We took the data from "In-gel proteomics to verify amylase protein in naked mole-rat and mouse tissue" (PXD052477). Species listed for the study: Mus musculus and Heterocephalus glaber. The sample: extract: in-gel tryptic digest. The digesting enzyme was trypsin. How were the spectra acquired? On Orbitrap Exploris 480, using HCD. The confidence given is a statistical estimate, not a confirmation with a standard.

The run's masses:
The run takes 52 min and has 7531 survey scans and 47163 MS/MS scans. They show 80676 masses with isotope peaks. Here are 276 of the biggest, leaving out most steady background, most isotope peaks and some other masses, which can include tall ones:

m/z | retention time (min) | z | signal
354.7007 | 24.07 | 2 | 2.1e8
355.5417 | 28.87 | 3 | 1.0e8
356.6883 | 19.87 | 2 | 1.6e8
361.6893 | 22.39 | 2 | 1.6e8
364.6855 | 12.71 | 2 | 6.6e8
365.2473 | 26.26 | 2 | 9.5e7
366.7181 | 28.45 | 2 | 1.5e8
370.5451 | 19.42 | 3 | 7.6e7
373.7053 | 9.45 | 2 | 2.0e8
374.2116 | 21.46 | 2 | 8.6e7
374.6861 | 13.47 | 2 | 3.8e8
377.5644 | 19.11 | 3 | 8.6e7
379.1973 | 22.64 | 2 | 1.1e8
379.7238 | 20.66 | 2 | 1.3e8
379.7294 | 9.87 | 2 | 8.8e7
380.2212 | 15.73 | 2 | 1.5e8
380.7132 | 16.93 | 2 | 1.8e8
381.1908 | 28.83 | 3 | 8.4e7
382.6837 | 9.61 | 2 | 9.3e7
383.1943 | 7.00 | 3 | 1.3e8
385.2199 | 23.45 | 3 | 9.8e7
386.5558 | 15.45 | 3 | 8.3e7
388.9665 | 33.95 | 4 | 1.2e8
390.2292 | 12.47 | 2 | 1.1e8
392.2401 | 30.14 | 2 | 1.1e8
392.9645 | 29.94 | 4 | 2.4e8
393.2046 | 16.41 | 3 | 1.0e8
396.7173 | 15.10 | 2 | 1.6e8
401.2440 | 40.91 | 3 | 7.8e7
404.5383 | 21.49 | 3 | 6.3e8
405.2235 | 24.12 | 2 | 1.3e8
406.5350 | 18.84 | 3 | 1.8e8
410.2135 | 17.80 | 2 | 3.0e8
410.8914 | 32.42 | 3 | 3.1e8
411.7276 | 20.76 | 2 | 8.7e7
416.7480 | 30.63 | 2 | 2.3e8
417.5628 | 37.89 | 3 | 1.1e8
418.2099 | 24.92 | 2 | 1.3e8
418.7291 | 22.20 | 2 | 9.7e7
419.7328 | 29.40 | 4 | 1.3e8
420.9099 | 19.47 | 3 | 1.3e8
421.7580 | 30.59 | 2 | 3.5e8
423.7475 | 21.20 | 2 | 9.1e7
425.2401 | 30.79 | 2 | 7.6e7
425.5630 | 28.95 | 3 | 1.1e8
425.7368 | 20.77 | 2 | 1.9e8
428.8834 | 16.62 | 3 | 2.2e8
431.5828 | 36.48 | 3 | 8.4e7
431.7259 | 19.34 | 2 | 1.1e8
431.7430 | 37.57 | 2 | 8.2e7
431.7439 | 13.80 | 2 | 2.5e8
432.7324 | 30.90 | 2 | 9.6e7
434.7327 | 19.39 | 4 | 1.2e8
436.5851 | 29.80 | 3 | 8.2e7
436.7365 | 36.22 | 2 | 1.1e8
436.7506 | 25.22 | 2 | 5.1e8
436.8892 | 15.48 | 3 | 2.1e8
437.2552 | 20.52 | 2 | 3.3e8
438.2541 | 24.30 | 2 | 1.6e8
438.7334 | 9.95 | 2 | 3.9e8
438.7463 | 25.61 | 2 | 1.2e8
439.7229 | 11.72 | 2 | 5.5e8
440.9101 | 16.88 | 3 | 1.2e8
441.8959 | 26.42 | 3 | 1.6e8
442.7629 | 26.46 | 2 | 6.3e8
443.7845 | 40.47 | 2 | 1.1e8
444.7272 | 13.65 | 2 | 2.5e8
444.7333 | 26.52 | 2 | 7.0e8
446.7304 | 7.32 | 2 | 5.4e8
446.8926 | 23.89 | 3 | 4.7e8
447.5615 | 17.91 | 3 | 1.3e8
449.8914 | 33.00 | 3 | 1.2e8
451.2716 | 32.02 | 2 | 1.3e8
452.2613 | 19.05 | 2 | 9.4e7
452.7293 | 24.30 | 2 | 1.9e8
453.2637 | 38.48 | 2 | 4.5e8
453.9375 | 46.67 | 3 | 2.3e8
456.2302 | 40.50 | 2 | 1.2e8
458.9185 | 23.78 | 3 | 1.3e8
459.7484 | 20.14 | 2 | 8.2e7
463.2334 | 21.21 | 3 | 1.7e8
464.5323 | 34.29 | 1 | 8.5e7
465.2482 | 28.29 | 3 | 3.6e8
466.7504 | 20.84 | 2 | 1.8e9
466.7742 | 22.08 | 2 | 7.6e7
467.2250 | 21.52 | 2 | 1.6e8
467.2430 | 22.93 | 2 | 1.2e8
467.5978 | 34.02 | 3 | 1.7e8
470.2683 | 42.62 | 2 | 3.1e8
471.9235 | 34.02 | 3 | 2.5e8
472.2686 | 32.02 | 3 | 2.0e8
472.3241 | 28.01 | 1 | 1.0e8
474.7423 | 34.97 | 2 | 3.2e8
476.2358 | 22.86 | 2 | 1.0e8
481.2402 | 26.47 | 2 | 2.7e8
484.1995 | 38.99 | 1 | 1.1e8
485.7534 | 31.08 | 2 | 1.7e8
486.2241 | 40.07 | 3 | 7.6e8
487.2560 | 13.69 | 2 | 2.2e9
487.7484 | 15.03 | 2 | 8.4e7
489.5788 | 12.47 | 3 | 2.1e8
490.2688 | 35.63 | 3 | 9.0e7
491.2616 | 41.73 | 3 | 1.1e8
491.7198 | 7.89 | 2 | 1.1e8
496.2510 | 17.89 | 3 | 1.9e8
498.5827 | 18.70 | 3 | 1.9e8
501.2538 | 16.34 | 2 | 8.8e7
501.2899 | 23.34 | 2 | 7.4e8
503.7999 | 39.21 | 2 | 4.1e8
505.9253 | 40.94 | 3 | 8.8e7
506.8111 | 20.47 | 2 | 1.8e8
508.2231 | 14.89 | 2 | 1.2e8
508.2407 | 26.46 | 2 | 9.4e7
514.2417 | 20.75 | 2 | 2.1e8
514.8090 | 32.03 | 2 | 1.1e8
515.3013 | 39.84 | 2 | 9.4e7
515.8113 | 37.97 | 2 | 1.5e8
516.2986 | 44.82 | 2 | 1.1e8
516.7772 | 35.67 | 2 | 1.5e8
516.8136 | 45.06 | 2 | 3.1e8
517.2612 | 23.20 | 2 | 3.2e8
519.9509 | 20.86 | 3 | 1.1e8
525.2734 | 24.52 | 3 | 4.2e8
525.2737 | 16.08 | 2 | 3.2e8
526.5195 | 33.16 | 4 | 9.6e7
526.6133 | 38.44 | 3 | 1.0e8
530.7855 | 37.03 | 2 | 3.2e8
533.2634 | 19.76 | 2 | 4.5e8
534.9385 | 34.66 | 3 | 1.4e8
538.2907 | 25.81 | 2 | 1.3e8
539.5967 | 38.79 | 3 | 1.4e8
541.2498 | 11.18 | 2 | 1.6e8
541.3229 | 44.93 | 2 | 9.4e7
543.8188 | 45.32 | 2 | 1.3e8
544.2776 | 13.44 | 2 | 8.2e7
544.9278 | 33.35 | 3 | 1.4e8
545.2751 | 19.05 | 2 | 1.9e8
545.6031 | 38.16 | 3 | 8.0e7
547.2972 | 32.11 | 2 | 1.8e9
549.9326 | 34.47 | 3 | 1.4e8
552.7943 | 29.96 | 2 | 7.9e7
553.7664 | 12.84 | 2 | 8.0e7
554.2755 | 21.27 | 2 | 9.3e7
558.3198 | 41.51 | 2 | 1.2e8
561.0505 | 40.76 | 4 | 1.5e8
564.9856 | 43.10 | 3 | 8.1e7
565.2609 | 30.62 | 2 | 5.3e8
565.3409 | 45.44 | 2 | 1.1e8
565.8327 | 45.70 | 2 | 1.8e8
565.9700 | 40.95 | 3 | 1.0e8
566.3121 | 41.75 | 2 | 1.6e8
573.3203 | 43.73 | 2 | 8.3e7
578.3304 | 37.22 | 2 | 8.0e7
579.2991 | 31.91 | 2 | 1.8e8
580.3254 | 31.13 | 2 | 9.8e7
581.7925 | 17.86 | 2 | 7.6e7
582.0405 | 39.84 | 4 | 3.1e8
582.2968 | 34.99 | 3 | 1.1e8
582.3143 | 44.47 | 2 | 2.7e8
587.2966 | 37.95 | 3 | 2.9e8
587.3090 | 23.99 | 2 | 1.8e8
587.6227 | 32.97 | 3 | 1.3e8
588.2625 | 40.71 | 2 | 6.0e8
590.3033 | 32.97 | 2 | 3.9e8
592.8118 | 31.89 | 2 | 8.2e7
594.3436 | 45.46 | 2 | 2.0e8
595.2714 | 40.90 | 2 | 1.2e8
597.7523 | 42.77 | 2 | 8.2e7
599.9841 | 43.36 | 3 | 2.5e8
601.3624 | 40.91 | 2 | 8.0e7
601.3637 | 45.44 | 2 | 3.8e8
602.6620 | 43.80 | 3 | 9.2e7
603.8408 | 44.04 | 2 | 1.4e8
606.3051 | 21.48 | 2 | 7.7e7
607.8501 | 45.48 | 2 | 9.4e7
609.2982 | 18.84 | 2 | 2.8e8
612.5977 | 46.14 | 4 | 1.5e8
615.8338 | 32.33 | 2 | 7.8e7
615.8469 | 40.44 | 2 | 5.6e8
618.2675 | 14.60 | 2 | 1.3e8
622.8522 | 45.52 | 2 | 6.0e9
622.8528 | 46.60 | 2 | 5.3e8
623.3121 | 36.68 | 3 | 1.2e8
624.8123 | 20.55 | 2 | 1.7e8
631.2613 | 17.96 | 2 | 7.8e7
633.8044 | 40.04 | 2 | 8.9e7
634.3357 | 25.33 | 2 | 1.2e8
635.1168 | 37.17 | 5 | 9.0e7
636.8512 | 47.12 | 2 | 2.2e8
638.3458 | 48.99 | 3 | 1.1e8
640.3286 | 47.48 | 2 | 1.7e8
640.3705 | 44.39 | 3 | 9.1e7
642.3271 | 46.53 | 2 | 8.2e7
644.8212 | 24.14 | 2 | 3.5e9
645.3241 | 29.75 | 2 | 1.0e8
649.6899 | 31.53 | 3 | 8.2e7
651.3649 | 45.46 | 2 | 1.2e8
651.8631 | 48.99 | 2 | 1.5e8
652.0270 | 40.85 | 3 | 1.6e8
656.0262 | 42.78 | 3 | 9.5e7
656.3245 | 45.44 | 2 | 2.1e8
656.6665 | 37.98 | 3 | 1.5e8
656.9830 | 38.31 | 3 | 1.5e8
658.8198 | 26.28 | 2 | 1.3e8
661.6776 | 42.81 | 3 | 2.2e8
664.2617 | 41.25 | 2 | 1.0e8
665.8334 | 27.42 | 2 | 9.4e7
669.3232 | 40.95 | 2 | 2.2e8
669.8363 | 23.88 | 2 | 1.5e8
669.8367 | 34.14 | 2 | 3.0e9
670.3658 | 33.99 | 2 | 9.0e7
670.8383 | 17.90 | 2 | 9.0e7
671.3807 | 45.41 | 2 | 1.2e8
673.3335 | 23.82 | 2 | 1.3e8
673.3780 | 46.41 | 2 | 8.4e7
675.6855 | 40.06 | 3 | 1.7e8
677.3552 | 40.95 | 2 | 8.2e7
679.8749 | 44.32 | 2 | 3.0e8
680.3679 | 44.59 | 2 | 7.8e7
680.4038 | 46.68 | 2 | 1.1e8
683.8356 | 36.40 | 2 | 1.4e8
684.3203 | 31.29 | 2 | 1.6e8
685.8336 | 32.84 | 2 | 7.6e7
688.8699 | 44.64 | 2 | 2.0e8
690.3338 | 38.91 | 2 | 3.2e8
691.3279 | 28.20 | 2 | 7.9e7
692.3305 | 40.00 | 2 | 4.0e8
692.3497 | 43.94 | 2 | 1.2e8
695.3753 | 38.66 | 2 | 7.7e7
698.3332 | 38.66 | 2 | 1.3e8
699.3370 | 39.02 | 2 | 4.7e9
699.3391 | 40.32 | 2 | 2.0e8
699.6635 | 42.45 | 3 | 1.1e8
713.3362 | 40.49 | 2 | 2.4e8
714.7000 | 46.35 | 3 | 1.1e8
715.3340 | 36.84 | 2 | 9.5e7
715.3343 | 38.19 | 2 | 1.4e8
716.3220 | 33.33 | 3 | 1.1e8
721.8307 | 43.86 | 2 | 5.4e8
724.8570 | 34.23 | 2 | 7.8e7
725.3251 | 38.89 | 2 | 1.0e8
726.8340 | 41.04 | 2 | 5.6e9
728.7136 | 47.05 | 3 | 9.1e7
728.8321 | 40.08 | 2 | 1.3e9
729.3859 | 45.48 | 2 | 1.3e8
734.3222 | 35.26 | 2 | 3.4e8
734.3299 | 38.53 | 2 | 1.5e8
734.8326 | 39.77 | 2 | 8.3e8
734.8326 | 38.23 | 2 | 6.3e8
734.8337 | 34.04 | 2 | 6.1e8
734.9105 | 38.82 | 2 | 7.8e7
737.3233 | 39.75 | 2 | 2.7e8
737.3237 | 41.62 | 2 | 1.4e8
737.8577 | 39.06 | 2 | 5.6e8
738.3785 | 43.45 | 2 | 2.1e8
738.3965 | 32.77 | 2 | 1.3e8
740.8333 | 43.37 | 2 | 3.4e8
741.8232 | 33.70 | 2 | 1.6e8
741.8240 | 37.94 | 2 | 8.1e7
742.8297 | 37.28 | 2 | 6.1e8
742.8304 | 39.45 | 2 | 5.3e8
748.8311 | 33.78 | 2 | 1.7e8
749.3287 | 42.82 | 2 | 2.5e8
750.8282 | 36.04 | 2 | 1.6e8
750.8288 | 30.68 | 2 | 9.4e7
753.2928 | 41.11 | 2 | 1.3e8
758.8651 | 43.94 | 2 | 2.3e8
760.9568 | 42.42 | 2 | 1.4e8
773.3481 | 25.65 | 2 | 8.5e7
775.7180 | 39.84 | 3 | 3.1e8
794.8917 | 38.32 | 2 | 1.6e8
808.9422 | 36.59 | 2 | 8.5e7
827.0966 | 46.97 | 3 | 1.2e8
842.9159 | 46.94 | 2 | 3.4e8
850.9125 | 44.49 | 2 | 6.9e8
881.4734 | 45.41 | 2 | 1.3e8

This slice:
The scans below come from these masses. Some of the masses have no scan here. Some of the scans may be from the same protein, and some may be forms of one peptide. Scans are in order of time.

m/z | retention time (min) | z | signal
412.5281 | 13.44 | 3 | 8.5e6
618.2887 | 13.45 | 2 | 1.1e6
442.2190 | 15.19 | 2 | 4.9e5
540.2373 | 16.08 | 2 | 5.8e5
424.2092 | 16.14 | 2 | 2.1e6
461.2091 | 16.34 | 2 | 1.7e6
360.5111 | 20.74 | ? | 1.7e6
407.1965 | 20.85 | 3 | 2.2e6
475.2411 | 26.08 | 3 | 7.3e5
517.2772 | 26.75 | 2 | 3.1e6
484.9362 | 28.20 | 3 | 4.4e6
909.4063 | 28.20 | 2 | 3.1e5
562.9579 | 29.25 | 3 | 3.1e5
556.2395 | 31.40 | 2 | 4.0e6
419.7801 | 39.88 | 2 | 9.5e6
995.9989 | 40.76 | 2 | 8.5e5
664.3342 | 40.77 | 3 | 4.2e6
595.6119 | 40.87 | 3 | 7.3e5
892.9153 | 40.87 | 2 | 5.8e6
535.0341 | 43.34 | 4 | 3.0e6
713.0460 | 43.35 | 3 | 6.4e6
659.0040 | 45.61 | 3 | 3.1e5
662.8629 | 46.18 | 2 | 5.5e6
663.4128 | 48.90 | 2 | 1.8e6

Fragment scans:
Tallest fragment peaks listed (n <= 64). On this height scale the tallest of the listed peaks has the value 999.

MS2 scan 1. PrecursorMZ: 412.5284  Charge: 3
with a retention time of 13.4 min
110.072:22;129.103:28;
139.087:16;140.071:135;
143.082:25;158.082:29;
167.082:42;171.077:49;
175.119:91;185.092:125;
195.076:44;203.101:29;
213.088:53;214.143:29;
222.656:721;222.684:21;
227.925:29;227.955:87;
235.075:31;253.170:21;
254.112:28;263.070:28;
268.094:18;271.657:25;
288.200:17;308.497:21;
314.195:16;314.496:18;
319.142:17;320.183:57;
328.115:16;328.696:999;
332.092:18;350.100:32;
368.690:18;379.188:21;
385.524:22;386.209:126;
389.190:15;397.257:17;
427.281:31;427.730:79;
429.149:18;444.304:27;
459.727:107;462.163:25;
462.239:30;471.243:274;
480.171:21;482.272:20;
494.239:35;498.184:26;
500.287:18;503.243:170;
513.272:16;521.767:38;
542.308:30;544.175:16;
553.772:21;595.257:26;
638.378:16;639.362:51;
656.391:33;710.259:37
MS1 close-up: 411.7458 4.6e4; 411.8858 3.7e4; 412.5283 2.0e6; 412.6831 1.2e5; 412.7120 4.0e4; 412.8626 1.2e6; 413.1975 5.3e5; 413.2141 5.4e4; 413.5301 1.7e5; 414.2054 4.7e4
Likeliest peptide: ETSM(+15.99)DPDLRR
Confidence in the match: secure
Lower-ranked matches: none
Ion assignments:
328.696  y5^2
222.656  y3^2
471.243  y8-CH4SO^2
503.243  y8^2
386.209  y6^2
459.727  y7^2
175.119  y1
427.730  y7-CH4SO^2
320.183  y5-NH3^2
213.088  b2-H2O
639.362  y5-NH3
521.767  y9-CH4SO^2
494.239  y8-H2O^2
656.391  y5
350.100  int. SM(+15.99)D
427.281  y3-NH3
235.075  int. SM(+15.99)
542.308  y4-NH3
203.101  a2
214.143  y3-NH3^2
263.070  int. M(+15.99)D
444.304  y3
271.657  y4-NH3^2
553.772  y9^2
482.272  int. PDLR
332.092  int. SM(+15.99)D-H2O
314.195  y2-NH3
638.378  y5-H2O
328.115  int. DPD

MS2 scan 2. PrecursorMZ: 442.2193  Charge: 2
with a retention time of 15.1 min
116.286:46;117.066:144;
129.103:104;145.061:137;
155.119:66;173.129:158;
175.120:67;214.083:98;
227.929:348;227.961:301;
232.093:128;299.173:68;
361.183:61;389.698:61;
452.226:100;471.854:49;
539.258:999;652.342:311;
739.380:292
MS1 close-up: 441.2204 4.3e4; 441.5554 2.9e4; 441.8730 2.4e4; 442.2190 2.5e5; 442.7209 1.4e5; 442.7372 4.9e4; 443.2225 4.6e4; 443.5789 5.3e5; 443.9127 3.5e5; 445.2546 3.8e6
Likeliest peptide: SGSISNYR
Confidence in the match: secure
Lower-ranked matches: none
Ion assignments:
539.258  y4
652.342  y5
739.380  y6
117.066  a2
145.061  b2
232.093  b3
452.226  y3
214.083  b3-H2O
175.120  y1
389.698  y7-H2O^2
361.183  y6-H2O^2

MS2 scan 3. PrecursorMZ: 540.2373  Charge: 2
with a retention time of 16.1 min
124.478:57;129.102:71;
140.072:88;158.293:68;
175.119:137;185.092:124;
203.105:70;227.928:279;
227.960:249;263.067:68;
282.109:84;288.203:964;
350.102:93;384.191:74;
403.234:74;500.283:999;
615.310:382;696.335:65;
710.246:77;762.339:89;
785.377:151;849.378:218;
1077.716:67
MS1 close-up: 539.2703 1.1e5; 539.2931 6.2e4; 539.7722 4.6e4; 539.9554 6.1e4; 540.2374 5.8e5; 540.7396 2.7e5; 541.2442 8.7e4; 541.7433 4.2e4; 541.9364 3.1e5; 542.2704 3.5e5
Against scan 1, the neutral mass is about 156.10 Da lighter. Shared peaks include scan 1's y1. Moved by the same mass: scan 1's y3 to 288.203 (y2 here), y5 to 500.283 (y4 here).
Likeliest peptide: ETSM(+15.99)DPDLR
Confidence in the match: secure
Lower-ranked matches: none
Ion assignments:
500.283  y4
288.203  y2
615.310  y5
849.378  y7
785.377  y7-CH4SO
175.119  y1
350.102  int. SM(+15.99)D
762.339  y6
403.234  y3
203.105  a2

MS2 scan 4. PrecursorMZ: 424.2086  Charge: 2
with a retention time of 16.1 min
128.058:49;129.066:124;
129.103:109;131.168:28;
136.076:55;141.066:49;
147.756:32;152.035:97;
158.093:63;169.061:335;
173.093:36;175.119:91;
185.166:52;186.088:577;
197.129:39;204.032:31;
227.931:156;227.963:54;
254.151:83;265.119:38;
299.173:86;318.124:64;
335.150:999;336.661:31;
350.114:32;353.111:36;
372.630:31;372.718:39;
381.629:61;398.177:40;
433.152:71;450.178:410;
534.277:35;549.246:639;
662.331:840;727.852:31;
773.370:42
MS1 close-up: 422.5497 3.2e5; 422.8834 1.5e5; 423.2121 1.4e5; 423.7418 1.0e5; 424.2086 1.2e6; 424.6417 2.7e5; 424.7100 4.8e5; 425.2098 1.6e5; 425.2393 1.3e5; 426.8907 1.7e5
Likeliest peptide: GQLVDC(+57.02)R
Confidence in the match: secure
Lower-ranked matches: none
Ion assignments:
335.150  y2
662.331  y5
549.246  y4
186.088  b2
450.178  y3
169.061  b2-NH3
175.119  y1
299.173  b3
433.152  y3-NH3
318.124  y2-NH3
158.093  a2
773.370  y6-NH3

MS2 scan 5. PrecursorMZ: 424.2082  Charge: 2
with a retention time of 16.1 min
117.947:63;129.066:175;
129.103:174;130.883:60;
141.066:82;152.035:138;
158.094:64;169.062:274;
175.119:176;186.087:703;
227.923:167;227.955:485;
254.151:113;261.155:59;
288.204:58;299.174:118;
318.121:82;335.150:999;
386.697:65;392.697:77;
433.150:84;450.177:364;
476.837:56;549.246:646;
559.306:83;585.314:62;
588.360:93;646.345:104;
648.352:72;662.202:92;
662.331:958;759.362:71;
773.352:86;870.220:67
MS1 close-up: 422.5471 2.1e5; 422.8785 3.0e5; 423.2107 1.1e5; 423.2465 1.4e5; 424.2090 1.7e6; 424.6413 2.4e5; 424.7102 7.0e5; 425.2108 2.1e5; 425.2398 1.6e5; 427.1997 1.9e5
The same precursor as scan 4 and at about the same time. Shared peaks include that scan's b2, b3, y1, y2, y3, y4 and y5.
Likeliest peptide: GQLVDC(+57.02)R
Confidence in the match: secure
Lower-ranked matches: none
Ion assignments:
335.150  y2
662.331  y5
186.087  b2
549.246  y4
450.177  y3
169.062  b2-NH3
175.119  y1
299.174  b3
433.150  y3-NH3
318.121  y2-NH3
386.697  y6-H2O^2
158.094  a2

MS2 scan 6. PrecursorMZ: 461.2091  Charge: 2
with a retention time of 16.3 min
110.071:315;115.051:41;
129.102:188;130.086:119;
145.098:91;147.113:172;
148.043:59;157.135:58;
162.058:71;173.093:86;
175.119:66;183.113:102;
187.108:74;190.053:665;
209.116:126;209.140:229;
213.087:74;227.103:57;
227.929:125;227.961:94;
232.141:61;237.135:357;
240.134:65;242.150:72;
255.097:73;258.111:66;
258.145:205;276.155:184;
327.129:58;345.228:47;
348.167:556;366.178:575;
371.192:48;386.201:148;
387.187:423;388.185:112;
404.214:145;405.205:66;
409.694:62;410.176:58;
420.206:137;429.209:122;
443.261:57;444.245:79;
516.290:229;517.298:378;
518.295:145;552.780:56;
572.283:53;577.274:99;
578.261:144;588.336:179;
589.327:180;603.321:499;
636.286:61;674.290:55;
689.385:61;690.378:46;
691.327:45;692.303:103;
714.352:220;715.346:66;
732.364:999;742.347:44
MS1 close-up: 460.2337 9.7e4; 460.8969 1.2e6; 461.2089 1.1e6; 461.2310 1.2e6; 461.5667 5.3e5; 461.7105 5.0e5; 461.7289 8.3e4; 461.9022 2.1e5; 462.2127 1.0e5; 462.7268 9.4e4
Likeliest peptide: (+42.01)-M(+15.99)ESGNLGR
Confidence in the match: secure
Lower-ranked matches: none
Ion assignments:
732.364  y7
190.053  b1
603.321  y6
516.290  y5
714.352  y7-H2O
429.209  prec-CH4SO^2
255.097  b2-CH4SO
162.058  a1
175.119  y1
232.141  y2
345.228  y3

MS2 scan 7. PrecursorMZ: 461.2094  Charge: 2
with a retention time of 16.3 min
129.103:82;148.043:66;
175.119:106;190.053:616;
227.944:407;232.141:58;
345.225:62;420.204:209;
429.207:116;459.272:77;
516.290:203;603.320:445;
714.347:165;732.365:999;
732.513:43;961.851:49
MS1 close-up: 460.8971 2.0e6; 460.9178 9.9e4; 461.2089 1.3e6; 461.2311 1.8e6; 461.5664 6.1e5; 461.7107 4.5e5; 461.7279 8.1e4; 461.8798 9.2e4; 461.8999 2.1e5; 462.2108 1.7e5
Same precursor as scan 6 and at about the same time. Shared peaks include scan 6's b1, y1, y2, y3, y5, y6 and y7.
Likeliest peptide: (+42.01)-M(+15.99)ESGNLGR
Confidence in the match: secure
Lower-ranked matches: none
Ion assignments:
732.365  y7
190.053  b1
603.320  y6
516.290  y5
714.347  y7-H2O
429.207  prec-CH4SO^2
175.119  y1
459.272  y4
345.225  y3
232.141  y2

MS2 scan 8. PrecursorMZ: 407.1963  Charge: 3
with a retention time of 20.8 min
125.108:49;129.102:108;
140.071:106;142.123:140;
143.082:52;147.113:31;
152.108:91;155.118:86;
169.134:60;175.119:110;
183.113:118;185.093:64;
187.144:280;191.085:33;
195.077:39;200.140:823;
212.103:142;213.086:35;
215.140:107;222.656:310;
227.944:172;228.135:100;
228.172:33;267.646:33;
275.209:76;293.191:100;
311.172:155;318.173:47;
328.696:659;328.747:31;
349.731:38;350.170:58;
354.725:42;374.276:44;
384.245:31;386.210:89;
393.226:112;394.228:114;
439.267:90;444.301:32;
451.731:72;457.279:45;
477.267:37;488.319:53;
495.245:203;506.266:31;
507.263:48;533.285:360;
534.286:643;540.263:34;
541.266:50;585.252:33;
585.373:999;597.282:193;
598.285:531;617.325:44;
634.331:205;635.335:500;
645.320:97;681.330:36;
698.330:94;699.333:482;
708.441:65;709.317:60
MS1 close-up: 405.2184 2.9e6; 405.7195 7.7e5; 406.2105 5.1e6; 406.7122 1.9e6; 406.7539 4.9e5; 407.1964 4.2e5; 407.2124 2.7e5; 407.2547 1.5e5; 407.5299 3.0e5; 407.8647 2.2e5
Relative to scan 1, this peptide measures about 16.00 Da lighter. The peaks in common include scan 1's y1, y3, y3^2, y5^2 and y6^2. Shifted by that mass, divided by the ion's charge: that scan's y7^2 to 451.731, y8^2 to 495.245.
Likeliest peptide: ETSMDPDLRR
Confidence in the match: secure
Lower-ranked matches: none
Ion assignments:
328.696  y5^2
222.656  y3^2
495.245  y8^2
175.119  y1
386.210  y6^2
451.731  y7^2
213.086  b2-H2O
444.301  y3

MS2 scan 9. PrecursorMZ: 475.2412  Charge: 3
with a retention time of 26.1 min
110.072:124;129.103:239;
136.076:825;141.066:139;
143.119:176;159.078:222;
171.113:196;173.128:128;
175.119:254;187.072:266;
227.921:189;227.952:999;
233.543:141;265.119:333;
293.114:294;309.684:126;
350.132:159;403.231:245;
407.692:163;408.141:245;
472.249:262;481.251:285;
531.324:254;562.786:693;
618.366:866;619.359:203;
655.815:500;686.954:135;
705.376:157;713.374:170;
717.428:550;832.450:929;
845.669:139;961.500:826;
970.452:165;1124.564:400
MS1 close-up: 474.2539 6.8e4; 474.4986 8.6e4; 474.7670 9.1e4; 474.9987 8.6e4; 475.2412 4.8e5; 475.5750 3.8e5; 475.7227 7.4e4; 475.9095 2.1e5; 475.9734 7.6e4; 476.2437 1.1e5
Likeliest peptide: LGEYEDVSKVER
Confidence in the match: secure
Lower-ranked matches: none
Ion assignments:
832.450  y7
618.366  y5
961.500  y8
136.076  imm Y
562.786  y9^2
717.428  y6
655.815  y11^2
1124.564  y9
265.119  int. EY-CO
293.114  int. EY
481.251  y8^2
187.072  int. GE
472.249  y8-H2O^2
175.119  y1
531.324  y4
403.231  y3
408.141  int. YED
159.078  int. GE-CO
171.113  b2
143.119  a2
309.684  y5^2

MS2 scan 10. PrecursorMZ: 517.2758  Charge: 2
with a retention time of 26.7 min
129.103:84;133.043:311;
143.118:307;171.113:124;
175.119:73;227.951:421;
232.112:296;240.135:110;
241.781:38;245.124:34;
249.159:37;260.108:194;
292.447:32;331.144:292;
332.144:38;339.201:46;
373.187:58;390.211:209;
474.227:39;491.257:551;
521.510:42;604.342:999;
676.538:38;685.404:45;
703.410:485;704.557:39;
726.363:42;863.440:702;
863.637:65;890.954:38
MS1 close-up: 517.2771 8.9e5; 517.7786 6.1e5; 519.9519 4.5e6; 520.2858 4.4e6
Likeliest peptide: AVC(+57.02)VLTGASR
Confidence in the match: secure
Lower-ranked matches: none
Ion assignments:
604.342  y6
863.440  y8
491.257  y5
703.410  y7
133.043  imm C(cam)
143.118  a2
232.112  int. VC(+57.02)-CO
331.144  b3
390.211  y4
260.108  int. VC(+57.02)
171.113  b2
175.119  y1
373.187  y4-NH3
685.404  y7-H2O
474.227  y5-NH3
245.124  y2-NH3

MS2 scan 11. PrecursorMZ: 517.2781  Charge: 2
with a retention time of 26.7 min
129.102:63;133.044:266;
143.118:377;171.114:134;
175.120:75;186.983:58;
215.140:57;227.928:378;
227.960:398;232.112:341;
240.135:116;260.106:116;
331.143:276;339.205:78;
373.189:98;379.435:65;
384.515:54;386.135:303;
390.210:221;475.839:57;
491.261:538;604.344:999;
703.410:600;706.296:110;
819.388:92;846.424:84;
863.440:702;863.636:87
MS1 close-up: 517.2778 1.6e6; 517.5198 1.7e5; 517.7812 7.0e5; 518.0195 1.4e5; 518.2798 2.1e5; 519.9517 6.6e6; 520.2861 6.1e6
Same precursor as scan 10 and at about the same time. Recurring here: scan 10's b2, b3, y1, y4, y5, y6, y7 and y8.
Likeliest peptide: AVC(+57.02)VLTGASR
Confidence in the match: secure
Lower-ranked matches: none
Ion assignments:
604.344  y6
863.440  y8
703.410  y7
491.261  y5
143.118  a2
232.112  int. VC(+57.02)-CO
331.143  b3
133.044  imm C(cam)
390.210  y4
171.114  b2
260.106  int. VC(+57.02)
373.189  y4-NH3
846.424  y8-NH3
175.120  y1
215.140  int. LT

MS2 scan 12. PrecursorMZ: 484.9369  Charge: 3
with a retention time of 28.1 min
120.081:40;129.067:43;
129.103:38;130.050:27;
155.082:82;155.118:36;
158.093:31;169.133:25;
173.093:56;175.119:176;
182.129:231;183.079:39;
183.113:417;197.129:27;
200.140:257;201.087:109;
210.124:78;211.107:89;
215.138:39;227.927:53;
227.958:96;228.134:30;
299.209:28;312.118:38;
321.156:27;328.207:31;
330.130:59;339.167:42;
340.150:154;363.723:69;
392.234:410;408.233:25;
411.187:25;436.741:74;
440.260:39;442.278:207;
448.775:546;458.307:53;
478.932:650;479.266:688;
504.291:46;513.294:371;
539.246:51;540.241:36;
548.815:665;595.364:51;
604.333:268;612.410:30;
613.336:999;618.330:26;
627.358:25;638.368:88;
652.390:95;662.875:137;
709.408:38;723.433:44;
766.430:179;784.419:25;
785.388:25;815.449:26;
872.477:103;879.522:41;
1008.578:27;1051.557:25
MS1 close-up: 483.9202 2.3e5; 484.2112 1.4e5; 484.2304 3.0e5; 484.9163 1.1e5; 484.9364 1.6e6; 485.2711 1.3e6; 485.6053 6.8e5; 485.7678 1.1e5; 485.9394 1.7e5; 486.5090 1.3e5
Likeliest peptide: QVEAELGAGRPGLR
Confidence in the match: secure
Lower-ranked matches: none
Ion assignments:
613.336  y12^2
479.266  prec-H2O^3 isotope
548.815  y11^2
478.932  prec-H2O^3
448.775  y9^2
392.234  y8^2
513.294  y10^2
604.333  y12-H2O^2
200.140  a2
442.278  y4
766.430  y8-NH3
175.119  y1
340.150  b3-NH3
662.875  y13^2
201.087  int. EA
211.107  b2-NH3
638.368  y6-NH3
155.082  int. PG
210.124  b2-H2O
363.723  y7^2
330.130  int. EAE
173.093  int. EA-CO
539.246  b5-H2O
504.291  y10-H2O^2
129.067  int. GA
339.167  b3-H2O
879.522  y9-NH3
440.260  y9-NH3^2
709.408  y7-NH3
312.118  int. EAE-H2O
328.207  y6^2
158.093  y1-NH3
228.134  b2
411.187  b4-NH3

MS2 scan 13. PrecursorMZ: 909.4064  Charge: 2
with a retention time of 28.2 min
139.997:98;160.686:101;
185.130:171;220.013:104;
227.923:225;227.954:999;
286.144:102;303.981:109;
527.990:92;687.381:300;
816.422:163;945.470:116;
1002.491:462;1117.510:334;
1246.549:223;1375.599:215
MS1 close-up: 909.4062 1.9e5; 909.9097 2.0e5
Likeliest peptide: LAEEEEDGEEGAELAAR
Confidence in the match: secure
Lower-ranked matches: none
Ion assignments:
1002.491  y10
1117.510  y11
687.381  y7
1246.549  y12
1375.599  y13
185.130  b2
816.422  y8
945.470  y9

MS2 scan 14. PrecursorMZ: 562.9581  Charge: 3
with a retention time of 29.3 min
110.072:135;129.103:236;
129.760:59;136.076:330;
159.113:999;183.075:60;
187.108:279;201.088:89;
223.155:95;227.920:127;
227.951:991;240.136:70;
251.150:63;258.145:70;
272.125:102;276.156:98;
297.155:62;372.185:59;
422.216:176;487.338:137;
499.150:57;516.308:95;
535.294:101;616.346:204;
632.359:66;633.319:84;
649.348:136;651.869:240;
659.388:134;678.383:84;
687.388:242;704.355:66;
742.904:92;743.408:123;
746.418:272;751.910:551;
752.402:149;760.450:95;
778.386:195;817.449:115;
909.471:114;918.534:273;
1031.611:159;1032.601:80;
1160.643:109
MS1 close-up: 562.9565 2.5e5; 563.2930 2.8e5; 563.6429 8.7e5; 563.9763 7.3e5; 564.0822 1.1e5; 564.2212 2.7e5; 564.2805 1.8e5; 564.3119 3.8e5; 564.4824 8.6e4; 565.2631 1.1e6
Likeliest peptide: HIGNLNEYSGDLKAR
Confidence in the match: secure
Lower-ranked matches: none
Ion assignments:
136.076  imm Y
746.418  y7
778.386  b7
422.216  b4
487.338  y4
649.348  b6
110.072  imm H
659.388  y6
909.471  y8
535.294  b5
223.155  a2
633.319  y11^2
251.150  b2

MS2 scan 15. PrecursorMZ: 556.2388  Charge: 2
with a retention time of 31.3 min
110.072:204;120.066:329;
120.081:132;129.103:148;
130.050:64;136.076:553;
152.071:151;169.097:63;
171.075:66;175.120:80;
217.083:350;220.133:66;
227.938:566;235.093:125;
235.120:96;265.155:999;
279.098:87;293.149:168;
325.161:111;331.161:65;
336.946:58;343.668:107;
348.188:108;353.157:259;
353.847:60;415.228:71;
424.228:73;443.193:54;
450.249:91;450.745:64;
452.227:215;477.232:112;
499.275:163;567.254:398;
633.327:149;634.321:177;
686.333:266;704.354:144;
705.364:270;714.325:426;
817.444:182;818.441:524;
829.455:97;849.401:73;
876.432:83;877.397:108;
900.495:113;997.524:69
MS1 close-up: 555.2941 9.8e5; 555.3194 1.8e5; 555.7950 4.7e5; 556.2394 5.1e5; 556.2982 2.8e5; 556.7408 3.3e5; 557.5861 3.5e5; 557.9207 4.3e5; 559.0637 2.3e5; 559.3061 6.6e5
Likeliest peptide: SGAHVDFYDT
Confidence in the match: secure
Lower-ranked matches: none
Ion assignments:
136.076  imm Y
714.325  b7
567.254  b6
217.083  y2-H2O
120.066  y1
353.157  b4
452.227  b5
110.072  imm H
120.081  imm F
235.093  y2
325.161  a4

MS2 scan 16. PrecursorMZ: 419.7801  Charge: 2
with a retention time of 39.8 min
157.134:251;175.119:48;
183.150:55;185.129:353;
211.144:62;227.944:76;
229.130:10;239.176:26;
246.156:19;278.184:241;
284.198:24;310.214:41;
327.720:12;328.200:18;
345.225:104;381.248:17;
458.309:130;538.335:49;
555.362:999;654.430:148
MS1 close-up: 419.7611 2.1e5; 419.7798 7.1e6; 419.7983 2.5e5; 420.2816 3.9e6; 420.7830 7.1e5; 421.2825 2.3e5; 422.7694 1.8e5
Likeliest peptide: ALVPLVAR
Confidence in the match: secure
Lower-ranked matches: none
Ion assignments:
555.362  y5
185.129  b2
157.134  a2
278.184  y5^2
654.430  y6
458.309  y4
345.225  y3
211.144  int. PL
183.150  int. PL-CO
538.335  y5-NH3
175.119  y1
310.214  int. LVP
284.198  b3
246.156  y2
328.200  y3-NH3
381.248  b4
327.720  y6^2
229.130  y2-NH3

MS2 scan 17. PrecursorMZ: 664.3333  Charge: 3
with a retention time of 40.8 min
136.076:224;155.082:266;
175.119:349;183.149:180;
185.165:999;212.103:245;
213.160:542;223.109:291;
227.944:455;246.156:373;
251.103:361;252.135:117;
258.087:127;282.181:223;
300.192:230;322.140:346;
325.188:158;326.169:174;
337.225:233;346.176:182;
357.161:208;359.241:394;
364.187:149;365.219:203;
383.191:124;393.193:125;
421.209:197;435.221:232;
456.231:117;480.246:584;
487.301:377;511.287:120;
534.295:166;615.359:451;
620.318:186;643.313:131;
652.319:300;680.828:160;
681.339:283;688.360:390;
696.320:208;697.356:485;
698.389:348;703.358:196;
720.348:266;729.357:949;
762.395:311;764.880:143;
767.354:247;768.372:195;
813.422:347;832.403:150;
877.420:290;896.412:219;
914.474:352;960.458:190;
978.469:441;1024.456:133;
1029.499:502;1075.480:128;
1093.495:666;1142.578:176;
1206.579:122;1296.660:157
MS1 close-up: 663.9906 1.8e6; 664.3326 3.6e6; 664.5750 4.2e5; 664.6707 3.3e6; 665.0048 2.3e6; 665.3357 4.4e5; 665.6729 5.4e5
Likeliest peptide: VLSYAPGPLDTDM(+15.99)QQLAR
Confidence in the match: secure
Lower-ranked matches: none
Ion assignments:
185.165  a2
729.357  y13^2
1093.495  y9
480.246  int. PGPLD
213.160  b2
1029.499  y9-CH4SO
697.356  y13-CH4SO^2
615.359  y5
978.469  y8
359.241  y3
487.301  y4
246.156  y2
251.103  int. SY
914.474  y8-CH4SO
175.119  y1
813.422  y7-CH4SO
322.140  int. SYA
762.395  y6
652.319  y11^2
223.109  int. SY-CO
877.420  y7
720.348  y13-H2O^2
155.082  int. PG
435.221  int. LSYA
300.192  b3
136.076  imm Y
282.181  b3-H2O
365.219  int. PGPL
960.458  y8-H2O
620.318  y11-CH4SO^2
346.176  int. LSY-H2O
1142.578  y10-CH4SO
326.169  int. PLD
534.295  b5
680.828  y12^2
1296.660  y12-CH4SO
364.187  int. LSY
764.880  y14^2
643.313  y11-H2O^2
1075.480  y9-H2O
383.191  int. GPLD
1206.579  y10
252.135  int. PGP
Probably co-isolated: VSPNLPC(+57.02)VVQEGAM(+15.99)VM(+15.99)AR (3+), giving y3 393.193, b5 511.287, y7 767.354, b7 768.372, y9 1024.456

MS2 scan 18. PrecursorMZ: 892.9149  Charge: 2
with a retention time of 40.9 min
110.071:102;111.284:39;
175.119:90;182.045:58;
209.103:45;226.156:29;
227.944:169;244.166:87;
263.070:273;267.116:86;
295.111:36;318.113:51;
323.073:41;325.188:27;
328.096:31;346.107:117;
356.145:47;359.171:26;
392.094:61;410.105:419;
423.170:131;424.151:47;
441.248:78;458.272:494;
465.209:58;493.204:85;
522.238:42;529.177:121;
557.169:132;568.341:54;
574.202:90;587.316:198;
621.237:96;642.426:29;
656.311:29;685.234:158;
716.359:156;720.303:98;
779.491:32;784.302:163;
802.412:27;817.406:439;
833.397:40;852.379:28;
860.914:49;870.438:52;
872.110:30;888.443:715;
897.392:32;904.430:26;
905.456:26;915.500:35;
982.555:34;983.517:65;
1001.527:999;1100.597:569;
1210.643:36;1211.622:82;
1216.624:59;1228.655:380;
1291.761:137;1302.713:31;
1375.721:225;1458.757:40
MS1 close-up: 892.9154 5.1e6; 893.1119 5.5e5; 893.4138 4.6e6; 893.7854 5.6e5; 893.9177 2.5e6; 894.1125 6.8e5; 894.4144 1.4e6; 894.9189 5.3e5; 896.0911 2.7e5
Likeliest peptide: DM(+15.99)M(+15.99)FQVLATEEPSVR
Confidence in the match: secure
Lower-ranked matches: none
Ion assignments:
1001.527  y9
888.443  y8
1100.597  y10
458.272  y4
817.406  y7
410.105  b3
1228.655  y11
263.070  b2
1375.721  y12
587.316  y5
784.302  b6
685.234  b5
716.359  y6
557.169  b4
423.170  int. M(+15.99)FQ
529.177  a4
346.107  b3-CH4SO
720.303  b6-CH4SO
621.237  b5-CH4SO
175.119  y1
267.116  int. M(+15.99)F-CO
1211.622  y11-NH3
441.248  y4-NH3
983.517  y9-H2O
392.094  b3-H2O
870.438  y8-H2O
860.914  prec-CH4SO^2
356.145  int. EEP
522.238  int. M(+15.99)FQV
1458.757  y13-CH4SO
295.111  int. M(+15.99)F
1210.643  y11-H2O
897.392  b7
904.430  b8-CH4SO

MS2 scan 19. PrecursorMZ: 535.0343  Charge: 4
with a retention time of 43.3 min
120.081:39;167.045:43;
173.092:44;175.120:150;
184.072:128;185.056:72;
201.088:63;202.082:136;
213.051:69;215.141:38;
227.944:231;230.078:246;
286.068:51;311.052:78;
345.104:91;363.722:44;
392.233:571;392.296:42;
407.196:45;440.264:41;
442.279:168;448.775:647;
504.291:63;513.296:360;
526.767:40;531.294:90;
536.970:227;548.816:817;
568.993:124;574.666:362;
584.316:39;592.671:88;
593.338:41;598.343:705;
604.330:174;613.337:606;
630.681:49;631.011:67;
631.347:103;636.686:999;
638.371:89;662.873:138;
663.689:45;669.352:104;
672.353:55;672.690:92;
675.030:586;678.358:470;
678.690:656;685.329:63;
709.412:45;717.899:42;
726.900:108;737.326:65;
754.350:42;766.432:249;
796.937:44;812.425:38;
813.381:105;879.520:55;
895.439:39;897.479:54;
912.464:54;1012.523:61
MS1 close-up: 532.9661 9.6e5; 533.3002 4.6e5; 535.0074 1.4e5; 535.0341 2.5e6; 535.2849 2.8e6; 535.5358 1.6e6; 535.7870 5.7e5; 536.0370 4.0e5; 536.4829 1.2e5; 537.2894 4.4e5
Relative to scan 12, the neutral mass is about 684.32 Da heavier. Recurring here: scan 12's y4, y7^2, y8^2, y9^2, y10^2, y11^2, y12^2 and y13^2. Moved by the same mass: scan 12's b2 to 912.464 (b8 here).
Likeliest peptide: NDDALRQVEAELGAGRPGLR
Confidence in the match: secure
Lower-ranked matches: none
Ion assignments:
636.686  y18^3
548.816  y11^2
598.343  y17^3
448.775  y9^2
613.337  y12^2
675.030  y19^3
392.233  y8^2
574.666  y16^3
513.296  y10^2
766.432  y8-NH3
230.078  b2
536.970  y15^3
604.330  y12-H2O^2
442.279  y4
175.120  y1
662.873  y13^2
202.082  a2
726.900  y14^2
813.381  b7
345.104  b3
638.371  y6-NH3
213.051  b2-NH3
201.088  int. EA
504.291  y10-H2O^2
685.329  b6
879.520  y9-NH3
912.464  b8
709.412  y7-NH3
407.196  b7^2
363.722  y7^2
173.092  int. EA-CO
717.899  y14-H2O^2
440.264  y9-NH3^2

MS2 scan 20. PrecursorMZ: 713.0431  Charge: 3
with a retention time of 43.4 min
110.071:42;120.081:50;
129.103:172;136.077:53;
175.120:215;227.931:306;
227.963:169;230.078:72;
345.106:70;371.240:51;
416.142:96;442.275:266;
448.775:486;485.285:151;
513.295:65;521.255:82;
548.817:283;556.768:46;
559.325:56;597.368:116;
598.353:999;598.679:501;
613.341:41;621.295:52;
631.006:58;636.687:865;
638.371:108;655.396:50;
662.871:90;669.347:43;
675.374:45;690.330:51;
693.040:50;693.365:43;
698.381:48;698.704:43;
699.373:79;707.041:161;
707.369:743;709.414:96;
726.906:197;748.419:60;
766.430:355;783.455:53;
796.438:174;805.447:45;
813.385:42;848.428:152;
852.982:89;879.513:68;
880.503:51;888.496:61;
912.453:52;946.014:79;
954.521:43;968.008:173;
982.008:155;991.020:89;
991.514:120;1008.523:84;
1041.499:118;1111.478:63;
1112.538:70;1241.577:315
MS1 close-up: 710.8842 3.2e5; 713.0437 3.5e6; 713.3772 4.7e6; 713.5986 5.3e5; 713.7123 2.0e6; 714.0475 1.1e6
The same neutral mass as scan 19, at another charge and at about the same time. Recurring here: scan 19's y4, y9^2, y10^2, y11^2, y12^2, y13^2, y14^2 and y18^3.
Likeliest peptide: NDDALRQVEAELGAGRPGLR
Confidence in the match: secure
Lower-ranked matches: none
Ion assignments:
636.687  y18^3
707.369  prec-NH3^3
448.775  y9^2
766.430  y8-NH3
1241.577  b11
548.817  y11^2
442.275  y4
175.120  y1
726.906  y14^2
796.438  y15-NH3^2
707.041  prec-H2O^3
982.008  b19^2
848.428  b16^2
1041.499  b9
638.371  y6-NH3
416.142  b4
709.414  y7-NH3
662.871  y13^2
852.982  y16-NH3^2
521.255  b9^2
946.014  y18-NH3^2
230.078  b2
1112.538  b10
345.106  b3
879.513  y9-NH3
513.295  y10^2
888.496  y17-NH3^2
783.455  y8
621.295  b11^2
912.453  b8
655.396  y6
556.768  b10^2
954.521  y18^2
813.385  b7
613.341  y12^2

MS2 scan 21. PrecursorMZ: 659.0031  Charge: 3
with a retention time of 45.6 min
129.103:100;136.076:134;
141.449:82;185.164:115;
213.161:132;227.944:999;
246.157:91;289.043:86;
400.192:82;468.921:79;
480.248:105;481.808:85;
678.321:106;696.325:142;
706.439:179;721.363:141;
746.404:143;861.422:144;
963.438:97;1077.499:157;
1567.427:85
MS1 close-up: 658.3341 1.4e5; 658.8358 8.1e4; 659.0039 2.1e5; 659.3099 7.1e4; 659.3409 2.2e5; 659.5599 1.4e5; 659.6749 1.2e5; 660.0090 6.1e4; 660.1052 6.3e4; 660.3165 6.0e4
Against scan 17, this peptide measures about 15.99 Da lighter. Recurring here: scan 17's b2 and y2. Moved by the same mass, divided by the ion's charge: scan 17's y6 to 746.404, y7 to 861.422, y9 to 1077.499, y13^2 to 721.363.
Likeliest peptide: VLSYAPGPLDTDMQQLAR
Confidence in the match: probable
Lower-ranked matches: none
Ion assignments:
1077.499  y9
861.422  y7
746.404  y6
721.363  y13^2
136.076  imm Y
213.161  b2
185.164  a2
480.248  int. PGPLD
246.157  y2

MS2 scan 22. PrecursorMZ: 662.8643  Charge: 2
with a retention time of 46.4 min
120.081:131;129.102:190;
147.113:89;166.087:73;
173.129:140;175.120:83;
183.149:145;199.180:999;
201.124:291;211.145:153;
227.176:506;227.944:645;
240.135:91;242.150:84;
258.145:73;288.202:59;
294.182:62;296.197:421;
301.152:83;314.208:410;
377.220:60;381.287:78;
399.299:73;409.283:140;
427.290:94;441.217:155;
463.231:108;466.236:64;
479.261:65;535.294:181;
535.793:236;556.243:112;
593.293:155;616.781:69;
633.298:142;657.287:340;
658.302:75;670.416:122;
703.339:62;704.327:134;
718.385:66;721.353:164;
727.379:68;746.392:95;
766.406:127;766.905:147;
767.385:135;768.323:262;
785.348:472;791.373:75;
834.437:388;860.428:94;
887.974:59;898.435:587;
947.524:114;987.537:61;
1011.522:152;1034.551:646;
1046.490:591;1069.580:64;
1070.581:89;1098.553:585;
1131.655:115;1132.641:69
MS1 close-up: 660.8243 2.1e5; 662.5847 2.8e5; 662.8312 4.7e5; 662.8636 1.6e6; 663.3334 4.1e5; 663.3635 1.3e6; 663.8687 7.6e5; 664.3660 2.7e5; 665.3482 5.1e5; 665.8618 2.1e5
Likeliest peptide: LLSLLQTDM(+15.99)FK
Confidence in the match: secure
Lower-ranked matches: none
Ion assignments:
199.180  a2
1034.551  y9-CH4SO
898.435  y7
1098.553  y9
227.176  b2
785.348  y6
296.197  b3-H2O
314.208  b3
834.437  y7-CH4SO
657.287  y5
201.124  int. LS
768.323  y6-NH3
129.102  y1-H2O
721.353  y6-CH4SO
593.293  y5-CH4SO
441.217  y3
1011.522  y8
173.129  int. LS-CO
409.283  b4-H2O
120.081  imm F
947.524  y8-CH4SO
556.243  y4
427.290  b4
147.113  y1
242.150  int. LQ
399.299  a4
294.182  y2
377.220  y3-CH4SO

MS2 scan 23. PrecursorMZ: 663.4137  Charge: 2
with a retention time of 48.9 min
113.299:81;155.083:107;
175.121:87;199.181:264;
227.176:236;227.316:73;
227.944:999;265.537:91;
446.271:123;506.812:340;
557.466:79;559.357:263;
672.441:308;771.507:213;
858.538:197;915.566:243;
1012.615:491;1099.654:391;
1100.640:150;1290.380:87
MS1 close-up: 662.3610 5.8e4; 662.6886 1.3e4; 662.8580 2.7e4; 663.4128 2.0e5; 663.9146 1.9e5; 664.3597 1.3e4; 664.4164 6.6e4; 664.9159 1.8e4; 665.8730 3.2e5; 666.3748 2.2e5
Likeliest peptide: LLSPGSVLLLSAR
Confidence in the match: secure
Lower-ranked matches: none
Ion assignments:
1012.615  y10
1099.654  y11
506.812  y10^2
672.441  y6
199.181  a2
559.357  y5
915.566  y9
227.176  b2
771.507  y7
858.538  y8
446.271  y4
155.083  int. PG
175.121  y1

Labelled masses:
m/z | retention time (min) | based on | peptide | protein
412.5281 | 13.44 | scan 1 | ETSM(+15.99)DPDLRR | Spr
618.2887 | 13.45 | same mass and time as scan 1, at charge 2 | ETSM(+15.99)DPDLRR | Spr
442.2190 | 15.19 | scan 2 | SGSISNYR | Prkaa1
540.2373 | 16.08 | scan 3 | ETSM(+15.99)DPDLR | Spr
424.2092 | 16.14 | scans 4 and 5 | GQLVDC(+57.02)R | Spr
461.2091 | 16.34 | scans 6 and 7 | (+42.01)-M(+15.99)ESGNLGR | Spr
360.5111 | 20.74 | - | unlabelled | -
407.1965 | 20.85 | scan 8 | ETSMDPDLRR | Spr
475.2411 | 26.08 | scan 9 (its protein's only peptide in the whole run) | LGEYEDVSKVER | Tbcb (rests on one peptide)
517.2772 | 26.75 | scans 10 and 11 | AVC(+57.02)VLTGASR | Spr
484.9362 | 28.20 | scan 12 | QVEAELGAGRPGLR | Spr
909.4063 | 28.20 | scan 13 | LAEEEEDGEEGAELAAR | Tfr2
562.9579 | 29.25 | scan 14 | HIGNLNEYSGDLKAR | Tfr2
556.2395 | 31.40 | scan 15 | SGAHVDFYDT | Spr
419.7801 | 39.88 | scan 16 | ALVPLVAR | Spr
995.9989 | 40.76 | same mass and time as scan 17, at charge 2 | VLSYAPGPLDTDM(+15.99)QQLAR | Spr
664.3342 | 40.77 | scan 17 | VLSYAPGPLDTDM(+15.99)QQLAR | Spr
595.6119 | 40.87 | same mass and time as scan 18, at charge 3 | DM(+15.99)M(+15.99)FQVLATEEPSVR | Spr
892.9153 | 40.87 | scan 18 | DM(+15.99)M(+15.99)FQVLATEEPSVR | Spr
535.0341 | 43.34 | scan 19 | NDDALRQVEAELGAGRPGLR | Spr
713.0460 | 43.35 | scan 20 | NDDALRQVEAELGAGRPGLR | Spr
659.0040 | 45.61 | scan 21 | VLSYAPGPLDTDMQQLAR | Spr
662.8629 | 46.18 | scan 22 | LLSLLQTDM(+15.99)FK | Spr
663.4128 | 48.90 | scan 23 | LLSPGSVLLLSAR | Spr

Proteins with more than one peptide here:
- Scans 1, 3, 4, 5, 6, 7, 8, 10, 11, 12, 15, 16, 17, 18, 19, 20, 21, 22 and 23: 13 peptides of Sepiapterin reductase (Spr, A0AAX6PEA7, Heterocephalus glaber). These scans cover residues 1-18, 23-63, 179-221, 230-236 and 242-262 of its 262 residues.
- Scans 13 and 14: 2 peptides of Transferrin receptor protein 2 (Tfr2, A0AAX6NZC5, Heterocephalus glaber). These scans cover residues 42-58 and 671-685 of its 825 residues.